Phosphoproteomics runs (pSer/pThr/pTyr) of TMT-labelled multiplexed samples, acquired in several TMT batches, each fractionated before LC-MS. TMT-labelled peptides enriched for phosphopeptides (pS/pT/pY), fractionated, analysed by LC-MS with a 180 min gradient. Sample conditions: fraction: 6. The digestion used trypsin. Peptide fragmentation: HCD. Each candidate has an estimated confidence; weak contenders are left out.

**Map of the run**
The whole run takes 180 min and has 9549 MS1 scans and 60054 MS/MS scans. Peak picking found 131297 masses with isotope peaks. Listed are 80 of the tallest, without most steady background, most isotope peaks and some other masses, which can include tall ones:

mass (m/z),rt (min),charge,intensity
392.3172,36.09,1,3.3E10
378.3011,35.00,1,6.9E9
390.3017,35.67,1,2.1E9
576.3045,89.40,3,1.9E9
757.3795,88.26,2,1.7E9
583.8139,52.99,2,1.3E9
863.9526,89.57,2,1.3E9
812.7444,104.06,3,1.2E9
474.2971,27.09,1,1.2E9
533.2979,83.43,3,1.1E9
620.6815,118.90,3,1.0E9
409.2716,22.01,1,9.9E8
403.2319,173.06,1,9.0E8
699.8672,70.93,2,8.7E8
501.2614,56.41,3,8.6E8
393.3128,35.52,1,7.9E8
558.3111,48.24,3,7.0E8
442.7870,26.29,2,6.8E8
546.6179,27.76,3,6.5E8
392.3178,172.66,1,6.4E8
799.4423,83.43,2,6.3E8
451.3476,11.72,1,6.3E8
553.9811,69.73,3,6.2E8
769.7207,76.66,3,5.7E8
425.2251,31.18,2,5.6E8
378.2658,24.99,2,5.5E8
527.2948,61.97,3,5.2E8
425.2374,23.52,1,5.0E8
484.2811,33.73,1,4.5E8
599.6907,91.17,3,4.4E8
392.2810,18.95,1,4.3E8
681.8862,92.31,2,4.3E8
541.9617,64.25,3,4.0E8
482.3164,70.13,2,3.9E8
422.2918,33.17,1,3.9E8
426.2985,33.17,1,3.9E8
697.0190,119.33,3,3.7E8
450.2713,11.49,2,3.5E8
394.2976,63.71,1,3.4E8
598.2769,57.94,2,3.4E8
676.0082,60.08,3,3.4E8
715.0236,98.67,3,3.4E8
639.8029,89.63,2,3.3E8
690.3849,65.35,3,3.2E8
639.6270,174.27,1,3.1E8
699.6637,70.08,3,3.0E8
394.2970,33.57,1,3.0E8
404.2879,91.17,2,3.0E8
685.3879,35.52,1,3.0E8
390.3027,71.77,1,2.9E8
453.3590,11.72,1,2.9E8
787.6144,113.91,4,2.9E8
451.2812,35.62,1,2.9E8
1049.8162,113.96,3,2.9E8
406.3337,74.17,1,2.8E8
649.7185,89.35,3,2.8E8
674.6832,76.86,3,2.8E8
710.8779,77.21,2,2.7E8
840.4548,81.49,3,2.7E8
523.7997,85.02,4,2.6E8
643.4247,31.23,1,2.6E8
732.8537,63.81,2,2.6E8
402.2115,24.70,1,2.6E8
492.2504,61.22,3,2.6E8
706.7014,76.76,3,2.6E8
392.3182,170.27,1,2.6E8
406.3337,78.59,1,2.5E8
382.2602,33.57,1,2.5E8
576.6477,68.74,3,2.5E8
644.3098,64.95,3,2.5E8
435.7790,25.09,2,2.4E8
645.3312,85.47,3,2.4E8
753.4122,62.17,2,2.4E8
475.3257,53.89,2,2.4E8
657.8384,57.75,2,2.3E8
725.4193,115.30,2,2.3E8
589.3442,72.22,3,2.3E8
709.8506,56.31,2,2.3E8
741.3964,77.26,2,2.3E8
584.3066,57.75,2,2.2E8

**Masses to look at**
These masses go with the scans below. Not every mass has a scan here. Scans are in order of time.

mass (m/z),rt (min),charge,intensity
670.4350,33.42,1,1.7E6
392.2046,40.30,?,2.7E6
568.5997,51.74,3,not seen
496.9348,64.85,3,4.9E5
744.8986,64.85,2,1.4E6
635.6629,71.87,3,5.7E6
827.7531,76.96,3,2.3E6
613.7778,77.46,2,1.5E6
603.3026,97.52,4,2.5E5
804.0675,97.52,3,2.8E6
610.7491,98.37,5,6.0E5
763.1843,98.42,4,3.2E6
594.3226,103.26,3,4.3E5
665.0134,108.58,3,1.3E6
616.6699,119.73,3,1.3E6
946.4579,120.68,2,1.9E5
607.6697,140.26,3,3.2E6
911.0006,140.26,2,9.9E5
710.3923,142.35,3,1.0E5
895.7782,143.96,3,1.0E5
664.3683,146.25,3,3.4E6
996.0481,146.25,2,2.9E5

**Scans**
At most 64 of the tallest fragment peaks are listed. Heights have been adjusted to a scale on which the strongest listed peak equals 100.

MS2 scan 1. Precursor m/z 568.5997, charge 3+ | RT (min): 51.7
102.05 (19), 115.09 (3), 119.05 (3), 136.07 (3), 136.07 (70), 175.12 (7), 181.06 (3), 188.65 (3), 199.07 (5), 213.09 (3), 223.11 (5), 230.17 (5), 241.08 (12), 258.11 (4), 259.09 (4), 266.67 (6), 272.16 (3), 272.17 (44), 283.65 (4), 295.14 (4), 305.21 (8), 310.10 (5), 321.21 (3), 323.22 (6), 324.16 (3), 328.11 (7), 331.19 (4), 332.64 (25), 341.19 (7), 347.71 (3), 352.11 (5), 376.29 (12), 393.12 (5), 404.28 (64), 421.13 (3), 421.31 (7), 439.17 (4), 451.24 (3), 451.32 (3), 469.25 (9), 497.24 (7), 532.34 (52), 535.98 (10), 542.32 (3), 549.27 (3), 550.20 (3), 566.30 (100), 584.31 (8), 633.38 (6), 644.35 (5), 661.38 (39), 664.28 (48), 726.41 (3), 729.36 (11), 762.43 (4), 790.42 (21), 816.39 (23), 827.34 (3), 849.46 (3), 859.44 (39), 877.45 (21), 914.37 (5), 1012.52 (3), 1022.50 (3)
Interpretation: [TMTpro]-VQEESYPQS[Phospho]PR
Match confidence: high
What each peak is: 566.30 -> y5-H3PO4 | 136.07 -> imm Y | 404.28 -> b1 | 532.34 -> b2 | 664.28 -> y5 | 272.17 -> y2 | 859.44 -> b5-H2O | 661.38 -> b3 | 332.64 -> y5²⁺ | 816.39 -> y7-H3PO4 | 790.42 -> b4 | 877.45 -> b5 | 102.05 -> imm E | 241.08 -> int. EE-H2O | 376.29 -> a1 | 729.36 -> y6-H3PO4 | 469.25 -> y4-H3PO4 | 305.21 -> intact tag | 341.19 -> y3-H3PO4 | 175.12 -> y1 | 633.38 -> a3 | 644.35 -> b3-NH3 | 914.37 -> y7 | 393.12 -> int. PQS[Phospho] | 439.17 -> y3 | 259.09 -> int. EE | 258.11 -> int. QE | 762.43 -> a4 | 283.65 -> y5-H3PO4²⁺ | 827.34 -> y6 | 550.20 -> y4-NH3 | 849.46 -> a5 | 1022.50 -> b6-H2O

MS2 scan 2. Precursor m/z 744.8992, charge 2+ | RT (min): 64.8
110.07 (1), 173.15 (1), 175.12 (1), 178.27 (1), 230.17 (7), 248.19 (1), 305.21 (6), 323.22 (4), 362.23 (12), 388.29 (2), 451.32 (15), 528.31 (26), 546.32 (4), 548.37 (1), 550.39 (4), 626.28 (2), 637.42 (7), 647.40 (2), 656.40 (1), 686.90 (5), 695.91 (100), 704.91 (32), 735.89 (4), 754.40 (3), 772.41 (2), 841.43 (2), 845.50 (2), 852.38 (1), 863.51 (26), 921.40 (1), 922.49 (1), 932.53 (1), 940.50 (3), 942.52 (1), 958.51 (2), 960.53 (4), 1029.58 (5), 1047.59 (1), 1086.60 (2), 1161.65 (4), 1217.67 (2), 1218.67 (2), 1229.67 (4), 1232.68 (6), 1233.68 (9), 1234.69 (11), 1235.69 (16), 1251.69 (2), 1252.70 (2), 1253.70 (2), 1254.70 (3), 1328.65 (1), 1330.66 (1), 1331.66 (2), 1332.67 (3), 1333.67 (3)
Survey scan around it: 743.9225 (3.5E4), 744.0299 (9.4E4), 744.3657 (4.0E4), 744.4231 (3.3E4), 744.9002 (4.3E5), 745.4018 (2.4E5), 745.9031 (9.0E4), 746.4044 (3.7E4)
Interpretation: [TMTpro]-GPS[Phospho]PESVK[TMTpro]
Match confidence: high
What each peak is: 695.91 -> prec-H3PO4²⁺ | 863.51 -> y5 | 528.31 -> b3-H3PO4 | 451.32 -> y1 | 362.23 -> b1 | 637.42 -> y3 | 305.21 -> intact tag | 1029.58 -> y7-H3PO4 | 550.39 -> y2 | 735.89 -> prec-H2O²⁺ | 940.50 -> b7-H3PO4 | 754.40 -> b5-H3PO4 | 845.50 -> y5-H2O | 626.28 -> b3 | 841.43 -> b6-H3PO4 | 852.38 -> b5 | 932.53 -> y6-H3PO4 | 921.40 -> b6-H2O

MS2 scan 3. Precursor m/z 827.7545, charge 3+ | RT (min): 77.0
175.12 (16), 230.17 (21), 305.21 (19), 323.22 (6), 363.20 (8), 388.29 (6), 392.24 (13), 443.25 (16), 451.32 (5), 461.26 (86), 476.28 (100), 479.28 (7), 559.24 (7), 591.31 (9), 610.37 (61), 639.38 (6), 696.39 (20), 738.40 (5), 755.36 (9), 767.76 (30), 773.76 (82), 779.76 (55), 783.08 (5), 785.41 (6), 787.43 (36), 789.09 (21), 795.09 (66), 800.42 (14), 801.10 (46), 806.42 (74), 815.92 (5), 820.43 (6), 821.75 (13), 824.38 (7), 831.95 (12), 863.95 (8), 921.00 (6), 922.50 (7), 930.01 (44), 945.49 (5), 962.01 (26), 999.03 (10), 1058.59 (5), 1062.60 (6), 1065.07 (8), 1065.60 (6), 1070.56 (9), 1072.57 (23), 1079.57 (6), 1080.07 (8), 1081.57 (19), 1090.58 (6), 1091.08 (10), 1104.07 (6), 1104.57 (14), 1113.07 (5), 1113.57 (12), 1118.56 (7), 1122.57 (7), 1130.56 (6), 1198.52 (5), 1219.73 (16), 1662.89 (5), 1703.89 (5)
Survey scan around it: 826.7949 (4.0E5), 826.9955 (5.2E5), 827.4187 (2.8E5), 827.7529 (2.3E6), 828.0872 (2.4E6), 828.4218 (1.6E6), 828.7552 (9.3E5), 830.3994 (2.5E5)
Interpretation: [TMTpro]-SS[Phospho]PVSGTM[Oxidation]DK[TMTpro]PVDLSTR
Match confidence: high
What each peak is: 476.28 -> y4 | 461.26 -> b2-H3PO4 | 806.42 -> prec-CH4SO³⁺ | 795.09 -> prec-H3PO4³⁺ | 610.37 -> y8²⁺ | 930.01 -> y15-CH4SO²⁺ | 787.43 -> y7 | 962.01 -> y15²⁺ | 305.21 -> intact tag | 175.12 -> y1 | 1219.73 -> y8 | 392.24 -> b1 | 821.75 -> prec-H2O³⁺ | 831.95 -> y13-CH4SO²⁺ | 755.36 -> b4 | 591.31 -> y5 | 363.20 -> y3 | 863.95 -> y13²⁺ | 824.38 -> b5-H2O | 559.24 -> b2 | 820.43 -> y12²⁺ | 1662.89 -> y13-CH4SO | 1198.52 -> b9-CH4SO

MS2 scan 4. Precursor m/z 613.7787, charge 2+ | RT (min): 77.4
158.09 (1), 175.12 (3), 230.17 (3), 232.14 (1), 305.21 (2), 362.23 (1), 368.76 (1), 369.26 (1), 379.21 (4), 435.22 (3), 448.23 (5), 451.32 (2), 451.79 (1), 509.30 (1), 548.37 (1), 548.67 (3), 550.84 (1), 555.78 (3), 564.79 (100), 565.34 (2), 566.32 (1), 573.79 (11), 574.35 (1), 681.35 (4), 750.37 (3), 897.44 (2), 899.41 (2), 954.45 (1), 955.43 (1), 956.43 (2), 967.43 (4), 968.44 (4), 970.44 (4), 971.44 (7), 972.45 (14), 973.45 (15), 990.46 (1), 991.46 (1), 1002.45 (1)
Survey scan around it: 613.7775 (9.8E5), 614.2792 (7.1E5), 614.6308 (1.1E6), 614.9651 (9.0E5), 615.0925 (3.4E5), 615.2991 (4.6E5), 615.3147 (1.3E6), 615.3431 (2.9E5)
Interpretation: [TMTpro]-GFGDS[Phospho]FGR
Match confidence: high
What each peak is: 564.79 -> prec-H3PO4²⁺ | 448.23 -> y4-H3PO4 | 379.21 -> y3 | 681.35 -> b4 | 750.37 -> b5-H3PO4 | 175.12 -> y1 | 897.44 -> b6-H3PO4 | 305.21 -> intact tag | 232.14 -> y2 | 509.30 -> b2 | 954.45 -> b7-H3PO4 | 362.23 -> b1 | 566.32 -> b3 | 158.09 -> y1-NH3

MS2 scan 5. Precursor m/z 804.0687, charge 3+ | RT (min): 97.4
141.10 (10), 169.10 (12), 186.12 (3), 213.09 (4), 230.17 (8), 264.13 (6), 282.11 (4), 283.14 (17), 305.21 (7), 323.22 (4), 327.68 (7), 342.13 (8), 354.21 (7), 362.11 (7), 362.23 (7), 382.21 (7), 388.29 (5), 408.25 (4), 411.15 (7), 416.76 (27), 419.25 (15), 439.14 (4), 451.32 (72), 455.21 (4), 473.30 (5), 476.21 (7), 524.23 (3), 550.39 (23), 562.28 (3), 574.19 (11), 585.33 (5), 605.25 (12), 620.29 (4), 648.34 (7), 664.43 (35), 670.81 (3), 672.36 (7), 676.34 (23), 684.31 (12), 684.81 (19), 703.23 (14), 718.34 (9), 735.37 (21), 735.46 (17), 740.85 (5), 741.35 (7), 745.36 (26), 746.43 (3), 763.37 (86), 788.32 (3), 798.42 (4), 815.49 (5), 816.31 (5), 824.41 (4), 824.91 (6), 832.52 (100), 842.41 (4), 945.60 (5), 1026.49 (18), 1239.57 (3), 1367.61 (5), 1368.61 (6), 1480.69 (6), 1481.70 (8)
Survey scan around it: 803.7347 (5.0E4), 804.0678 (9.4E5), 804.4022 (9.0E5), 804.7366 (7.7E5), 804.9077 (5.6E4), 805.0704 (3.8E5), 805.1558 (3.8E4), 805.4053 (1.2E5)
Interpretation: [TMTpro]-GGPC[Carbamidomethyl]SPPS[Phospho]PDELPANVK[TMTpro]
Match confidence: high
What each peak is: 832.52 -> y5 | 763.37 -> b5 | 451.32 -> y1 | 664.43 -> y3 | 416.76 -> y5²⁺ | 745.36 -> b5-H2O | 676.34 -> b4 | 550.39 -> y2 | 735.37 -> a5 | 1026.49 -> b8-H3PO4 | 735.46 -> y4 | 283.14 -> int. PAN | 419.25 -> b2 | 703.23 -> int. PPS[Phospho]PDE | 169.10 -> int. PA | 574.19 -> int. PPS[Phospho]PD | 141.10 -> int. PA-CO | 1481.70 -> b12-H3PO4+i | 342.13 -> int. PDE | 362.11 -> int. PPS[Phospho] | 305.21 -> intact tag | 382.21 -> int. PANV | 648.34 -> a4 | 362.23 -> b1 | 1368.61 -> b11-H3PO4+i | 824.91 -> y12²⁺+i | 1480.69 -> b12-H3PO4 | 945.60 -> y6 | 815.49 -> y5-NH3 | 1367.61 -> b11-H3PO4 | 473.30 -> y6²⁺ | 408.25 -> y5-NH3²⁺ | 455.21 -> int. PDEL | 842.41 -> b6-H2O | 213.09 -> int. PD | 824.41 -> y12²⁺

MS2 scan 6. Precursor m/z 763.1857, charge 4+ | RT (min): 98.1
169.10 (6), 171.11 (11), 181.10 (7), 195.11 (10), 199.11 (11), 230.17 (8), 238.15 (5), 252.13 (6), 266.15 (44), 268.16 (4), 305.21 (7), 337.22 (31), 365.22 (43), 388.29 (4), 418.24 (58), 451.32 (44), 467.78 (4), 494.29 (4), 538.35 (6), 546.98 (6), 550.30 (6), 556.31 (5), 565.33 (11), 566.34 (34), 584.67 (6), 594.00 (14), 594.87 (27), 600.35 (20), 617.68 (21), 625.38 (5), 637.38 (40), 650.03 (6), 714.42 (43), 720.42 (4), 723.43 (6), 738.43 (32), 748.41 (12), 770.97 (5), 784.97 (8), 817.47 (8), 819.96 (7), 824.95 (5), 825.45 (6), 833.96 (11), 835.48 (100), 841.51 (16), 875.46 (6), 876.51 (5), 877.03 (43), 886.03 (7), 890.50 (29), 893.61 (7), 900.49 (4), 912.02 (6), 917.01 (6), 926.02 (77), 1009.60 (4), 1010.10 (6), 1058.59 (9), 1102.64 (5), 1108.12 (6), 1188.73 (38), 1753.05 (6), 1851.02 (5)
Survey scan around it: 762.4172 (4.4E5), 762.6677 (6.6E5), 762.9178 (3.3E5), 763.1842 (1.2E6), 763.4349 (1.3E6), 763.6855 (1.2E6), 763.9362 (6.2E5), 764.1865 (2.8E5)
Interpretation: [TMTpro]-K[TMTpro]RPES[Phospho]PPSVLAPPAVPTADK[TMTpro]
Match confidence: high
What each peak is: 835.48 -> y5 | 926.02 -> b11²⁺ | 418.24 -> y5²⁺ | 266.15 -> int. APP | 451.32 -> y1 | 877.03 -> b11-H3PO4²⁺ | 365.22 -> int. PPAV | 637.38 -> y3 | 1188.73 -> b5-H3PO4 | 566.34 -> y2 | 738.43 -> y4 | 890.50 -> b10²⁺ | 594.87 -> b5-H3PO4²⁺ | 617.68 -> b11³⁺ | 600.35 -> y9²⁺ | 841.51 -> b10-H3PO4²⁺ | 594.00 -> b10³⁺ | 565.33 -> int. PPSVLA | 833.96 -> b9²⁺ | 199.11 -> int. PT | 171.11 -> int. AV | 195.11 -> int. PP | 1058.59 -> b14²⁺ | 817.47 -> y5-H2O | 784.97 -> b9-H3PO4²⁺ | 305.21 -> intact tag | 181.10 -> int. PT-H2O | 893.61 -> b2 | 825.45 -> b9-H2O²⁺+i | 1108.12 -> b15²⁺ | 169.10 -> int. AP | 1010.10 -> b14-H3PO4²⁺+i | 917.01 -> b11-H2O²⁺ | 650.03 -> b12³⁺ | 1753.05 -> b11-H3PO4 | 1102.64 -> y8 | 824.95 -> b9-H2O²⁺ | 1851.02 -> b11 | 556.31 -> b9³⁺ | 268.16 -> int. PAV | 1009.60 -> b14-H3PO4²⁺ | 467.78 -> y6²⁺ | 720.42 -> y4-H2O | 494.29 -> y7-H2O²⁺

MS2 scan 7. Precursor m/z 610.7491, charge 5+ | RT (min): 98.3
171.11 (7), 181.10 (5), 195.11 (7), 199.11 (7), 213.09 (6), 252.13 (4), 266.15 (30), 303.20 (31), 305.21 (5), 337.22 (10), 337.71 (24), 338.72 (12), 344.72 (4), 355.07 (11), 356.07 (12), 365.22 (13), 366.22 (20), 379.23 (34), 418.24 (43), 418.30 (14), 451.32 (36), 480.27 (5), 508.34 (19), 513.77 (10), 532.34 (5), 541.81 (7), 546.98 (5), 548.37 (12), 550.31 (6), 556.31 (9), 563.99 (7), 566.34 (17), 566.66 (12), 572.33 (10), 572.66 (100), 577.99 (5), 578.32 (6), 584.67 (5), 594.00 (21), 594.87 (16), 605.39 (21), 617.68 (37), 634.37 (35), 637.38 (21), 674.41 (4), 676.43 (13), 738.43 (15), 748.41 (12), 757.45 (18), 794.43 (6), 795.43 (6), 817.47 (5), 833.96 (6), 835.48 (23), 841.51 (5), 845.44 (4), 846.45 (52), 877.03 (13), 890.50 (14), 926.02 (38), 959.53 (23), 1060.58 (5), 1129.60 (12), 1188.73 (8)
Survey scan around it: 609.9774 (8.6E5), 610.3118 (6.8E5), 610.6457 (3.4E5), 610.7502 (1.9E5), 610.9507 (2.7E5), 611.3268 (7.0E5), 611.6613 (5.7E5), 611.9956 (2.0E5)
The same neutral mass as scan 6, in a different charge state and at about the same time. Recurring here: that scan's b11²⁺, b11³⁺, y1, y2, y3, y4, y5 and y5²⁺.
Interpretation: [TMTpro]-K[TMTpro]RPES[Phospho]PPSVLAPPAVPTADK[TMTpro]
Match confidence: fairly high
What each peak is: 418.24 -> y5²⁺ | 926.02 -> b11²⁺ | 617.68 -> b11³⁺ | 451.32 -> y1 | 266.15 -> int. APP | 835.48 -> y5 | 594.00 -> b10³⁺ | 637.38 -> y3 | 566.34 -> y2 | 594.87 -> b5-H3PO4²⁺ | 738.43 -> y4 | 890.50 -> b10²⁺ | 877.03 -> b11-H3PO4²⁺ | 365.22 -> int. PPAV | 556.31 -> b9³⁺ | 1188.73 -> b5-H3PO4 | 833.96 -> b9²⁺ | 817.47 -> y5-H2O | 841.51 -> b10-H3PO4²⁺ | 305.21 -> intact tag

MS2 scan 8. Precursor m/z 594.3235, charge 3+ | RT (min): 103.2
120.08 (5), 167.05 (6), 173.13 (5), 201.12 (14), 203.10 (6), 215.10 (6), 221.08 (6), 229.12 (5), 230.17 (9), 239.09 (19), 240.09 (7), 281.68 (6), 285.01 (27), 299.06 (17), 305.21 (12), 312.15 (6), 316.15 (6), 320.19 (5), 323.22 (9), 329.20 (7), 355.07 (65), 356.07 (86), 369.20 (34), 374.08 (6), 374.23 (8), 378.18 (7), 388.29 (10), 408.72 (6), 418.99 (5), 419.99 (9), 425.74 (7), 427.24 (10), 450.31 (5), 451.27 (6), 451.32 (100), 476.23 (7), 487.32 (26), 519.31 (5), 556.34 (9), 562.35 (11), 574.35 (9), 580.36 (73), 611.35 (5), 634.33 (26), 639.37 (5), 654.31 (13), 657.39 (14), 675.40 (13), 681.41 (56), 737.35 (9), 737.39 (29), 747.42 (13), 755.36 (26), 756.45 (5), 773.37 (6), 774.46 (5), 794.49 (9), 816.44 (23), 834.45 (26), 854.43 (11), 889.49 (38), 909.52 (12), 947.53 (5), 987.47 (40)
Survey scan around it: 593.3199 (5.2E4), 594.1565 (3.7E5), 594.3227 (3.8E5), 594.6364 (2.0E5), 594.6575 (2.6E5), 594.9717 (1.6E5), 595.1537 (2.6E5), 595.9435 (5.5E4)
Interpretation: [TMTpro]-S[Phospho]ISTVDLTEK[TMTpro]
Match confidence: high
What each peak is: 451.32 -> y1 | 580.36 -> y2 | 681.41 -> y3 | 987.47 -> b6 | 889.49 -> b6-H3PO4 | 755.36 -> b4-H2O | 487.32 -> b2-H3PO4 | 201.12 -> int. IS | 654.31 -> b3-H2O | 675.40 -> b4-H3PO4 | 305.21 -> intact tag | 909.52 -> y5 | 562.35 -> y2-H2O | 854.43 -> b5-H2O | 794.49 -> y4 | 574.35 -> b3-H3PO4 | 316.15 -> int. TVD | 281.68 -> y2-H2O²⁺ | 215.10 -> int. VD | 773.37 -> b4 | 774.46 -> b5-H3PO4 | 173.13 -> int. IS-CO | 229.12 -> int. DL

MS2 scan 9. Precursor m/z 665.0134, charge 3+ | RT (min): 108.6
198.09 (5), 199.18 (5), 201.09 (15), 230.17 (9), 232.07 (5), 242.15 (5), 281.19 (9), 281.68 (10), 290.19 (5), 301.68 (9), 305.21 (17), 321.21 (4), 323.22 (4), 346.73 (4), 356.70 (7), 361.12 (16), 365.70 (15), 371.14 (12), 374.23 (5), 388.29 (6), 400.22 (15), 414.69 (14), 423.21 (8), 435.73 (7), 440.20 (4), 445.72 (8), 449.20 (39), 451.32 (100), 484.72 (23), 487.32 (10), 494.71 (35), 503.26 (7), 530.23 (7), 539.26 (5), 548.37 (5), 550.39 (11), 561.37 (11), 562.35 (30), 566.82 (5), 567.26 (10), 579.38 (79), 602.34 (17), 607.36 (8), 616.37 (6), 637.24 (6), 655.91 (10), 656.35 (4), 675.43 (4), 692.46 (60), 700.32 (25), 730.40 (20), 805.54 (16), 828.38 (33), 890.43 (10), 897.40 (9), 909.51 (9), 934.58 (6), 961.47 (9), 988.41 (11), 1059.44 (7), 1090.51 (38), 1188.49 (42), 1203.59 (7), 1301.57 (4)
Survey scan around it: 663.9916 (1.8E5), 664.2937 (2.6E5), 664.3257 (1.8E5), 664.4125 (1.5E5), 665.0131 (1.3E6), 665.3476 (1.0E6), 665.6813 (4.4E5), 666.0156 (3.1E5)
Interpretation: [TMTpro]-S[Phospho]LDQC[Carbamidomethyl]AEILQK[TMTpro]
Match confidence: high
What each peak is: 451.32 -> y1 | 579.38 -> y2 | 692.46 -> y3 | 1188.49 -> b7 | 1090.51 -> b7-H3PO4 | 828.38 -> b4 | 562.35 -> y2-NH3 | 700.32 -> b3 | 730.40 -> b4-H3PO4 | 305.21 -> intact tag | 602.34 -> b3-H3PO4 | 361.12 -> int. C[Carbamidomethyl]AE | 805.54 -> y4 | 201.09 -> int. AE | 988.41 -> b5 | 561.37 -> y2-H2O | 890.43 -> b5-H3PO4 | 487.32 -> b2-H3PO4 | 281.68 -> y2-NH3²⁺ | 961.47 -> b6-H3PO4 | 1059.44 -> b6 | 1203.59 -> b8-H3PO4 | 934.58 -> y5 | 232.07 -> int. C[Carbamidomethyl]A | 290.19 -> y2²⁺ | 242.15 -> int. LQ | 346.73 -> y3²⁺ | 675.43 -> y3-NH3 | 1301.57 -> b8

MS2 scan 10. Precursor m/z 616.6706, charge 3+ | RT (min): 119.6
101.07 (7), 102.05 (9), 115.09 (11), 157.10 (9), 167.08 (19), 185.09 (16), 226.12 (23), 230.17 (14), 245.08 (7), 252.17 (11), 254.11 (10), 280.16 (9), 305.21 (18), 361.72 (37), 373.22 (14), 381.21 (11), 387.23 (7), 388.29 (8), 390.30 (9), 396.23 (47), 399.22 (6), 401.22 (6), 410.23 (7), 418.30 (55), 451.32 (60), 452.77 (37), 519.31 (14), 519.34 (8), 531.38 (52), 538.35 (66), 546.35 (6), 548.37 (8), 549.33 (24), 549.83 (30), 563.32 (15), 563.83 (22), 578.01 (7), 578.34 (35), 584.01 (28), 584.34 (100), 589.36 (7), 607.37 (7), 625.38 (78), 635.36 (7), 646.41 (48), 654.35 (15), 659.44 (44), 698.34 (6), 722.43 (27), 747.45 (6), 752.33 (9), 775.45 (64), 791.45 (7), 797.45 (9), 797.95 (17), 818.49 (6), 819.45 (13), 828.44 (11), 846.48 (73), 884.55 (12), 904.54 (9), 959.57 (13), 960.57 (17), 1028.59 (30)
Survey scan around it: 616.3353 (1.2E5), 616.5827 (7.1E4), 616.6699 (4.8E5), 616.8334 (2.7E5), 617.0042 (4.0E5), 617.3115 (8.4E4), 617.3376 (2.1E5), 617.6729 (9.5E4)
Interpretation: [TMTpro]-LLDEALS[Phospho]PSSK[TMTpro]
Match confidence: high
What each peak is: 625.38 -> y3 | 846.48 -> b5 | 538.35 -> y2 | 775.45 -> b4 | 451.32 -> y1 | 418.30 -> b1 | 531.38 -> b2 | 646.41 -> b3 | 396.23 -> y5-H3PO4²⁺ | 452.77 -> y6-H3PO4²⁺ | 361.72 -> y4²⁺ | 1028.59 -> b7-H3PO4 | 584.01 -> prec-H3PO4³⁺ | 722.43 -> y4 | 167.08 -> int. PS-H2O | 305.21 -> intact tag | 185.09 -> int. PS | 959.57 -> b6 | 102.05 -> imm E | 157.10 -> int. PS-CO | 904.54 -> y6-H3PO4 | 390.30 -> a1 | 791.45 -> y5-H3PO4 | 245.08 -> int. DE | 607.37 -> y3-H2O | 818.49 -> a5 | 747.45 -> a4

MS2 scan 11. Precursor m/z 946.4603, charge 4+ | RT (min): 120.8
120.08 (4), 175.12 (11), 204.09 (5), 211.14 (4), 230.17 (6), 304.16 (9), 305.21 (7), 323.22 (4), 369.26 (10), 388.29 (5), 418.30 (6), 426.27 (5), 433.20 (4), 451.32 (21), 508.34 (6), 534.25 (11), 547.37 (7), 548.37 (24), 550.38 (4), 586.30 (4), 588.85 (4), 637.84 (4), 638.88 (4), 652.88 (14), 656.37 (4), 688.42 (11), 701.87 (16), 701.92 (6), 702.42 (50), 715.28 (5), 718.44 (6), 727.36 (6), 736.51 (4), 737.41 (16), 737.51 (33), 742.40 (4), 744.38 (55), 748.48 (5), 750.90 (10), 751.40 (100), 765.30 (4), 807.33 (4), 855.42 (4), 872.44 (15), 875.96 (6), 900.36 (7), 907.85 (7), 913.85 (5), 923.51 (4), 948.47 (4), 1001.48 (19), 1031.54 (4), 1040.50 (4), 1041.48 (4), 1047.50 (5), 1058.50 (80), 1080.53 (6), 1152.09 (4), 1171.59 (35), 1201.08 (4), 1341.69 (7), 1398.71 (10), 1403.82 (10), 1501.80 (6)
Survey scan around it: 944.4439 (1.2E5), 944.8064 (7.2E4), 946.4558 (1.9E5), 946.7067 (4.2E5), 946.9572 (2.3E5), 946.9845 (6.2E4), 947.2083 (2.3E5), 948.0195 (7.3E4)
Interpretation: [TMTpro]-K[TMTpro]PS[Phospho]LC[Carbamidomethyl]QVPSTS[Phospho]STDGAGGLLGEQPLTEER
Match confidence: very low
Also possible: [TMTpro]-K[TMTpro]PS[Phospho]LC[Carbamidomethyl]QVPSTSS[Phospho]TDGAGGLLGEQPLTEER - very low; [TMTpro]-K[TMTpro]PS[Phospho]LC[Carbamidomethyl]QVPS[Phospho]TSSTDGAGGLLGEQPLTEER - very low; [TMTpro]-K[TMTpro]PS[Phospho]LC[Carbamidomethyl]QVPST[Phospho]SSTDGAGGLLGEQPLTEER - very low
What each peak is (first sequence): 751.40 -> b7²⁺ | 1058.50 -> y9 | 744.38 -> y6 | 702.42 -> b7-H3PO4²⁺ | 1171.59 -> y10 | 737.51 -> b1 | 1001.48 -> y8 | 701.87 -> b6²⁺ | 872.44 -> y7 | 652.88 -> b6-H3PO4²⁺ | 534.25 -> y4 | 175.12 -> y1 | 1398.71 -> y13 | 369.26 -> b1²⁺ | 1403.82 -> b7-H3PO4 | 304.16 -> y2 | 305.21 -> intact tag | 1341.69 -> y12 | 727.36 -> y6-NH3 | 1501.80 -> b7 | 742.40 -> b7-H2O²⁺ | 855.42 -> y7-NH3 | 433.20 -> y3 | 211.14 -> int. PL | 765.30 -> int. PS[Phospho]LC[Carbamidomethyl]QV | 588.85 -> b5-H3PO4²⁺ | 1201.08 -> b18-H3PO4²⁺ | 1040.50 -> y9-H2O | 586.30 -> y10²⁺ | 637.84 -> b5²⁺ | 1041.48 -> y9-NH3

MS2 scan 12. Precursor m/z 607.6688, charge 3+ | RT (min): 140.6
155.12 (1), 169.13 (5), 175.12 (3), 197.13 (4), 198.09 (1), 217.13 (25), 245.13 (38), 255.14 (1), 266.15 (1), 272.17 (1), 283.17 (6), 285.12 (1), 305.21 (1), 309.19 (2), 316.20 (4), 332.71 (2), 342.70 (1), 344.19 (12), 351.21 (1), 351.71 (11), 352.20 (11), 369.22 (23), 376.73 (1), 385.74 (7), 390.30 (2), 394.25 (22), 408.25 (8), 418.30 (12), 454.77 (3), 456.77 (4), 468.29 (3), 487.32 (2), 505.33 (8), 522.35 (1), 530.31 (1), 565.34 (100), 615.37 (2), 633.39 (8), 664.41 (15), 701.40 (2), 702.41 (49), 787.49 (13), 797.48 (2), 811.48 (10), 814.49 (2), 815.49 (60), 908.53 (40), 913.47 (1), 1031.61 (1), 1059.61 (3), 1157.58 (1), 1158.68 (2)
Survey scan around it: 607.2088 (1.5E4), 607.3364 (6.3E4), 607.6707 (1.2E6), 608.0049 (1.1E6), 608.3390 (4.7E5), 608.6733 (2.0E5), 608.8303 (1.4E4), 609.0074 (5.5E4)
Interpretation: [TMTpro]-LSQS[Phospho]IPFVPVPPR
Match confidence: high
What each peak is: 565.34 -> y5 | 815.49 -> b5-H3PO4 | 702.41 -> b4-H3PO4 | 908.53 -> y8 | 245.13 -> int. PF | 217.13 -> int. PF-CO | 369.22 -> y3 | 664.41 -> y6 | 418.30 -> b1 | 344.19 -> int. PFV | 352.20 -> y3-NH3 | 811.48 -> y7 | 505.33 -> b2 | 633.39 -> b3 | 283.17 -> y5²⁺ | 169.13 -> int. VP-CO | 197.13 -> int. VP | 1059.61 -> b7-H3PO4 | 175.12 -> y1 | 468.29 -> y4 | 454.77 -> y8²⁺ | 1158.68 -> b8-H3PO4 | 332.71 -> y6²⁺ | 615.37 -> b3-H2O | 390.30 -> a1 | 487.32 -> b2-H2O | 351.21 -> y3-H2O | 305.21 -> intact tag | 1157.58 -> b7 | 272.17 -> y2 | 255.14 -> y2-NH3 | 913.47 -> b5

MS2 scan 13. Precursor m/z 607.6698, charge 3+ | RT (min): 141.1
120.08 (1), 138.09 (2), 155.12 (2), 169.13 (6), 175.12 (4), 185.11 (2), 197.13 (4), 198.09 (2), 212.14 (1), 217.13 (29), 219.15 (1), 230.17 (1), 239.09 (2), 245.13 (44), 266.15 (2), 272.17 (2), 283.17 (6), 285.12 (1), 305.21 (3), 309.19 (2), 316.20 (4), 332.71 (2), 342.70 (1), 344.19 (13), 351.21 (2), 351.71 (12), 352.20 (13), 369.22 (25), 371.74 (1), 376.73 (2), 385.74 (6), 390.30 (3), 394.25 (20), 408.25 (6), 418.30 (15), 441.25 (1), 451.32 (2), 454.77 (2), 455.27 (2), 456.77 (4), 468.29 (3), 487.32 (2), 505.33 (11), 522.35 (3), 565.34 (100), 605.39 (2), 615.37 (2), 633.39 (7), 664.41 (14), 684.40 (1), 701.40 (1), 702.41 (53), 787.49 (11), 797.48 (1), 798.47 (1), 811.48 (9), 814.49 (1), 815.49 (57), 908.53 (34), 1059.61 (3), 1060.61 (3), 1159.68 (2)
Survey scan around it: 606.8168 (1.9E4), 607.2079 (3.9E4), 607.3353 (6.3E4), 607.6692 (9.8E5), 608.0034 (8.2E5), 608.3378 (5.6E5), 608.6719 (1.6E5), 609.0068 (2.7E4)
Same precursor as scan 12. The peaks in common include that scan's y4, y5, y5²⁺, y6, y6²⁺, y7, y8 and y8²⁺.
Interpretation: [TMTpro]-LSQS[Phospho]IPFVPVPPR
Match confidence: high
What each peak is: 565.34 -> y5 | 815.49 -> b5-H3PO4 | 702.41 -> b4-H3PO4 | 245.13 -> int. PF | 908.53 -> y8 | 217.13 -> int. PF-CO | 369.22 -> y3 | 418.30 -> b1 | 664.41 -> y6 | 352.20 -> y3-NH3 | 344.19 -> int. PFV | 505.33 -> b2 | 811.48 -> y7 | 633.39 -> b3 | 283.17 -> y5²⁺ | 169.13 -> int. VP-CO | 175.12 -> y1 | 197.13 -> int. VP | 468.29 -> y4 | 305.21 -> intact tag | 390.30 -> a1 | 1060.61 -> b7-H3PO4+i | 1059.61 -> b7-H3PO4 | 272.17 -> y2 | 615.37 -> b3-H2O | 487.32 -> b2-H2O | 185.11 -> y3²⁺ | 351.21 -> y3-H2O | 605.39 -> a3 | 454.77 -> y8²⁺ | 332.71 -> y6²⁺ | 441.25 -> int. PFVP | 120.08 -> imm F

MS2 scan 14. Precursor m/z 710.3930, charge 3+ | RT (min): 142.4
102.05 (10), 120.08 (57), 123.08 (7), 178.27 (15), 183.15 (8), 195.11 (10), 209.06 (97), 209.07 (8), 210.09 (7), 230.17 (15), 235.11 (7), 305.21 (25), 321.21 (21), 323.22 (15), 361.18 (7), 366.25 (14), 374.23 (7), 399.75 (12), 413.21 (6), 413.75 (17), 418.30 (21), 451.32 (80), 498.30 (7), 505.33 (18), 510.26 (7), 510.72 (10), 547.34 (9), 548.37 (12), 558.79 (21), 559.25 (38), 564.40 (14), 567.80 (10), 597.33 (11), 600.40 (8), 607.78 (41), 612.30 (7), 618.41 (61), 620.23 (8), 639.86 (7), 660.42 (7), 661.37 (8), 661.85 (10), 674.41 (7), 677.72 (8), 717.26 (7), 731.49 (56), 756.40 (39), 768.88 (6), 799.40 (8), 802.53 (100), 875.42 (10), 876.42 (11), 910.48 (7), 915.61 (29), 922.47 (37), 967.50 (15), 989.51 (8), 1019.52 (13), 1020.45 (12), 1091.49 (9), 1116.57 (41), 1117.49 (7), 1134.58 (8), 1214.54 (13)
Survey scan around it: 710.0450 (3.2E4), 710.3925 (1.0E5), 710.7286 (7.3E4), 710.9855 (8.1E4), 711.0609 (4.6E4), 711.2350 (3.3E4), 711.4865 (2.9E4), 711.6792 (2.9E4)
Interpretation: [TMTpro]-LSLLALPPPS[Phospho]PTTQGPR
Match confidence: high
What each peak is: 802.53 -> b5 | 618.41 -> b3 | 731.49 -> b4 | 607.78 -> y11²⁺ | 1116.57 -> y11-H3PO4 | 756.40 -> y7 | 559.25 -> y10²⁺ | 922.47 -> y9-H3PO4 | 915.61 -> b6 | 305.21 -> intact tag | 418.30 -> b1 | 558.79 -> y11-H3PO4²⁺ | 505.33 -> b2 | 1019.52 -> y10-H3PO4 | 1214.54 -> y11 | 1020.45 -> y9 | 195.11 -> int. PP | 510.72 -> y9²⁺ | 600.40 -> b3-H2O | 1117.49 -> y10 | 510.26 -> y10-H3PO4²⁺ | 413.21 -> y8-H3PO4²⁺

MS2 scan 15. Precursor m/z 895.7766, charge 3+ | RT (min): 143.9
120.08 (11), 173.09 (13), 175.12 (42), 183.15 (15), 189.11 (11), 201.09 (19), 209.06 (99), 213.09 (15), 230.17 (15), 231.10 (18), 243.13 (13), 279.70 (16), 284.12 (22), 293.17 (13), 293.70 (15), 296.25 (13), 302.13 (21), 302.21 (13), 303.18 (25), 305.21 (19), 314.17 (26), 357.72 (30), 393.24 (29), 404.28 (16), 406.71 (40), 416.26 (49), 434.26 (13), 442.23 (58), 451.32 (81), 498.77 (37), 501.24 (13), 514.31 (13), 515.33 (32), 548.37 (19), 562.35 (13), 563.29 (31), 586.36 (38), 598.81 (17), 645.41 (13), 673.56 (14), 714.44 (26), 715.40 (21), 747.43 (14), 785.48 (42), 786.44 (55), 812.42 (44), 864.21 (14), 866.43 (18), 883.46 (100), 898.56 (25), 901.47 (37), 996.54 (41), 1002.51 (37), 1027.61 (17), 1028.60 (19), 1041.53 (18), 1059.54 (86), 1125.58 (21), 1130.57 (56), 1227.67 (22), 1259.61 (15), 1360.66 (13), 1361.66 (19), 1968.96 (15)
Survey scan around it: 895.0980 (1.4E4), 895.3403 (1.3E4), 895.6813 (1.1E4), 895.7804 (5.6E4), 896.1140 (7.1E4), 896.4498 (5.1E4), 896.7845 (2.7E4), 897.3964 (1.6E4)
Interpretation: [TMTpro]-VS[Phospho]LQALEAETEAGTDAEAVIQR
Match confidence: fairly high
What each peak is: 883.46 -> b5 | 1059.54 -> y10 | 442.23 -> y8-H2O²⁺ | 1130.57 -> y11 | 786.44 -> y7 | 416.26 -> y3 | 812.42 -> b4 | 175.12 -> y1 | 785.48 -> b5-H3PO4 | 996.54 -> b6 | 586.36 -> y5 | 901.47 -> y8 | 1002.51 -> y9 | 515.33 -> y4 | 714.44 -> b4-H3PO4 | 314.17 -> int. ALE | 898.56 -> b6-H3PO4 | 303.18 -> y2 | 284.12 -> int. AET-H2O | 715.40 -> y6 | 302.13 -> int. AET | 1125.58 -> b7 | 1028.60 -> b7-H3PO4+i | 201.09 -> int. EA | 305.21 -> intact tag | 1361.66 -> y13+i | 231.10 -> int. ET | 1041.53 -> y10-H2O | 866.43 -> b5-NH3 | 1027.61 -> b7-H3PO4 | 404.28 -> b1 | 1259.61 -> y12 | 213.09 -> int. ET-H2O | 243.13 -> int. LE | 173.09 -> int. EA-CO | 1360.66 -> y13

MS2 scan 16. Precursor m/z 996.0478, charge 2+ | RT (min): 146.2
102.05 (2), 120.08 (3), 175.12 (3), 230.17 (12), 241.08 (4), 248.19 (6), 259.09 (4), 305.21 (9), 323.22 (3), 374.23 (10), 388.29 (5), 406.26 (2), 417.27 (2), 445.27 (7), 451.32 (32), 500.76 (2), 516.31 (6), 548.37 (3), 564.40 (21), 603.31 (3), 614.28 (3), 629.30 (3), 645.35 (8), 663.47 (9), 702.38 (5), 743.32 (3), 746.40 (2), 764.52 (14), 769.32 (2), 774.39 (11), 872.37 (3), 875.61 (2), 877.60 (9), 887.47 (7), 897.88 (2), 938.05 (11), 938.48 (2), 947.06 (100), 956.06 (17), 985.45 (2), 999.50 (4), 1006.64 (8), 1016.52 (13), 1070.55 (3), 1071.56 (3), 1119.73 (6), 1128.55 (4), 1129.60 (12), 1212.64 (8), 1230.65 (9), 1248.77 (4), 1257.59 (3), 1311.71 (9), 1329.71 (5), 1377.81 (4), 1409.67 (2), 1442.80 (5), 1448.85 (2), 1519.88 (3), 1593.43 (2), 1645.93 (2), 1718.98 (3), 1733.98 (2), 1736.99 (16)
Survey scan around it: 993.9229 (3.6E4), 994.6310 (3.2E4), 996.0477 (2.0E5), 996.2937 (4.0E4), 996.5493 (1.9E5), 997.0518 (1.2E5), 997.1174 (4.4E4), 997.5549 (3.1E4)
Interpretation: [TMTpro]-S[Phospho]AAEELELTVLK[TMTpro]
Match confidence: high
What each peak is: 947.06 -> prec-H3PO4²⁺ | 451.32 -> y1 | 564.40 -> y2 | 764.52 -> y4 | 1016.52 -> b7-H3PO4 | 1129.60 -> b8-H3PO4 | 774.39 -> b5-H3PO4 | 663.47 -> y3 | 305.21 -> intact tag | 877.60 -> y5 | 1230.65 -> b9-H3PO4 | 1006.64 -> y6 | 645.35 -> b4-H3PO4 | 887.47 -> b6-H3PO4 | 445.27 -> b2-H3PO4 | 516.31 -> b3-H3PO4 | 1119.73 -> y7 | 1442.80 -> b11-H3PO4 | 1329.71 -> b10-H3PO4 | 241.08 -> int. EE-H2O | 259.09 -> int. EE | 1377.81 -> y9 | 1248.77 -> y8 | 614.28 -> b3 | 1519.88 -> y11 | 743.32 -> b4 | 872.37 -> b5 | 985.45 -> b6 | 1448.85 -> y10 | 102.05 -> imm E

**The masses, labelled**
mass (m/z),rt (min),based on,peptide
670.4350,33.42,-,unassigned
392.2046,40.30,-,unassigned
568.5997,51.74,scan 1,[TMTpro]-VQEESYPQS[Phospho]PR
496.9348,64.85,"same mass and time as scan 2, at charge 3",[TMTpro]-GPS[Phospho]PESVK[TMTpro]
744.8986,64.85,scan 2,[TMTpro]-GPS[Phospho]PESVK[TMTpro]
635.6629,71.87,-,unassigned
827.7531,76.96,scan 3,[TMTpro]-SS[Phospho]PVSGTM[Oxidation]DK[TMTpro]PVDLSTR
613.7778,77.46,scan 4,[TMTpro]-GFGDS[Phospho]FGR
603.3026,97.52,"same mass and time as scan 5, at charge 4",[TMTpro]-GGPC[Carbamidomethyl]SPPS[Phospho]PDELPANVK[TMTpro]
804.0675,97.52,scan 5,[TMTpro]-GGPC[Carbamidomethyl]SPPS[Phospho]PDELPANVK[TMTpro]
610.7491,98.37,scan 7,[TMTpro]-K[TMTpro]RPES[Phospho]PPSVLAPPAVPTADK[TMTpro]
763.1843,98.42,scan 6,[TMTpro]-K[TMTpro]RPES[Phospho]PPSVLAPPAVPTADK[TMTpro]
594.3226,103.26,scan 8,[TMTpro]-S[Phospho]ISTVDLTEK[TMTpro]
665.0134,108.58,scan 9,[TMTpro]-S[Phospho]LDQC[Carbamidomethyl]AEILQK[TMTpro]
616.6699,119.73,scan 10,[TMTpro]-LLDEALS[Phospho]PSSK[TMTpro]
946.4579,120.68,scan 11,[TMTpro]-K[TMTpro]PS[Phospho]LC[Carbamidomethyl]QVPSTS[Phospho]STDGAGGLLGEQPLTEER (site uncertain)
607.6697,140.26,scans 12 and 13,[TMTpro]-LSQS[Phospho]IPFVPVPPR
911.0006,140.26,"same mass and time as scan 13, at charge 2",[TMTpro]-LSQS[Phospho]IPFVPVPPR
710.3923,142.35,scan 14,[TMTpro]-LSLLALPPPS[Phospho]PTTQGPR
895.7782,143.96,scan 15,[TMTpro]-VS[Phospho]LQALEAETEAGTDAEAVIQR
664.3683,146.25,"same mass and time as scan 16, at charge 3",[TMTpro]-S[Phospho]AAEELELTVLK[TMTpro]
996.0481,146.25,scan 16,[TMTpro]-S[Phospho]AAEELELTVLK[TMTpro]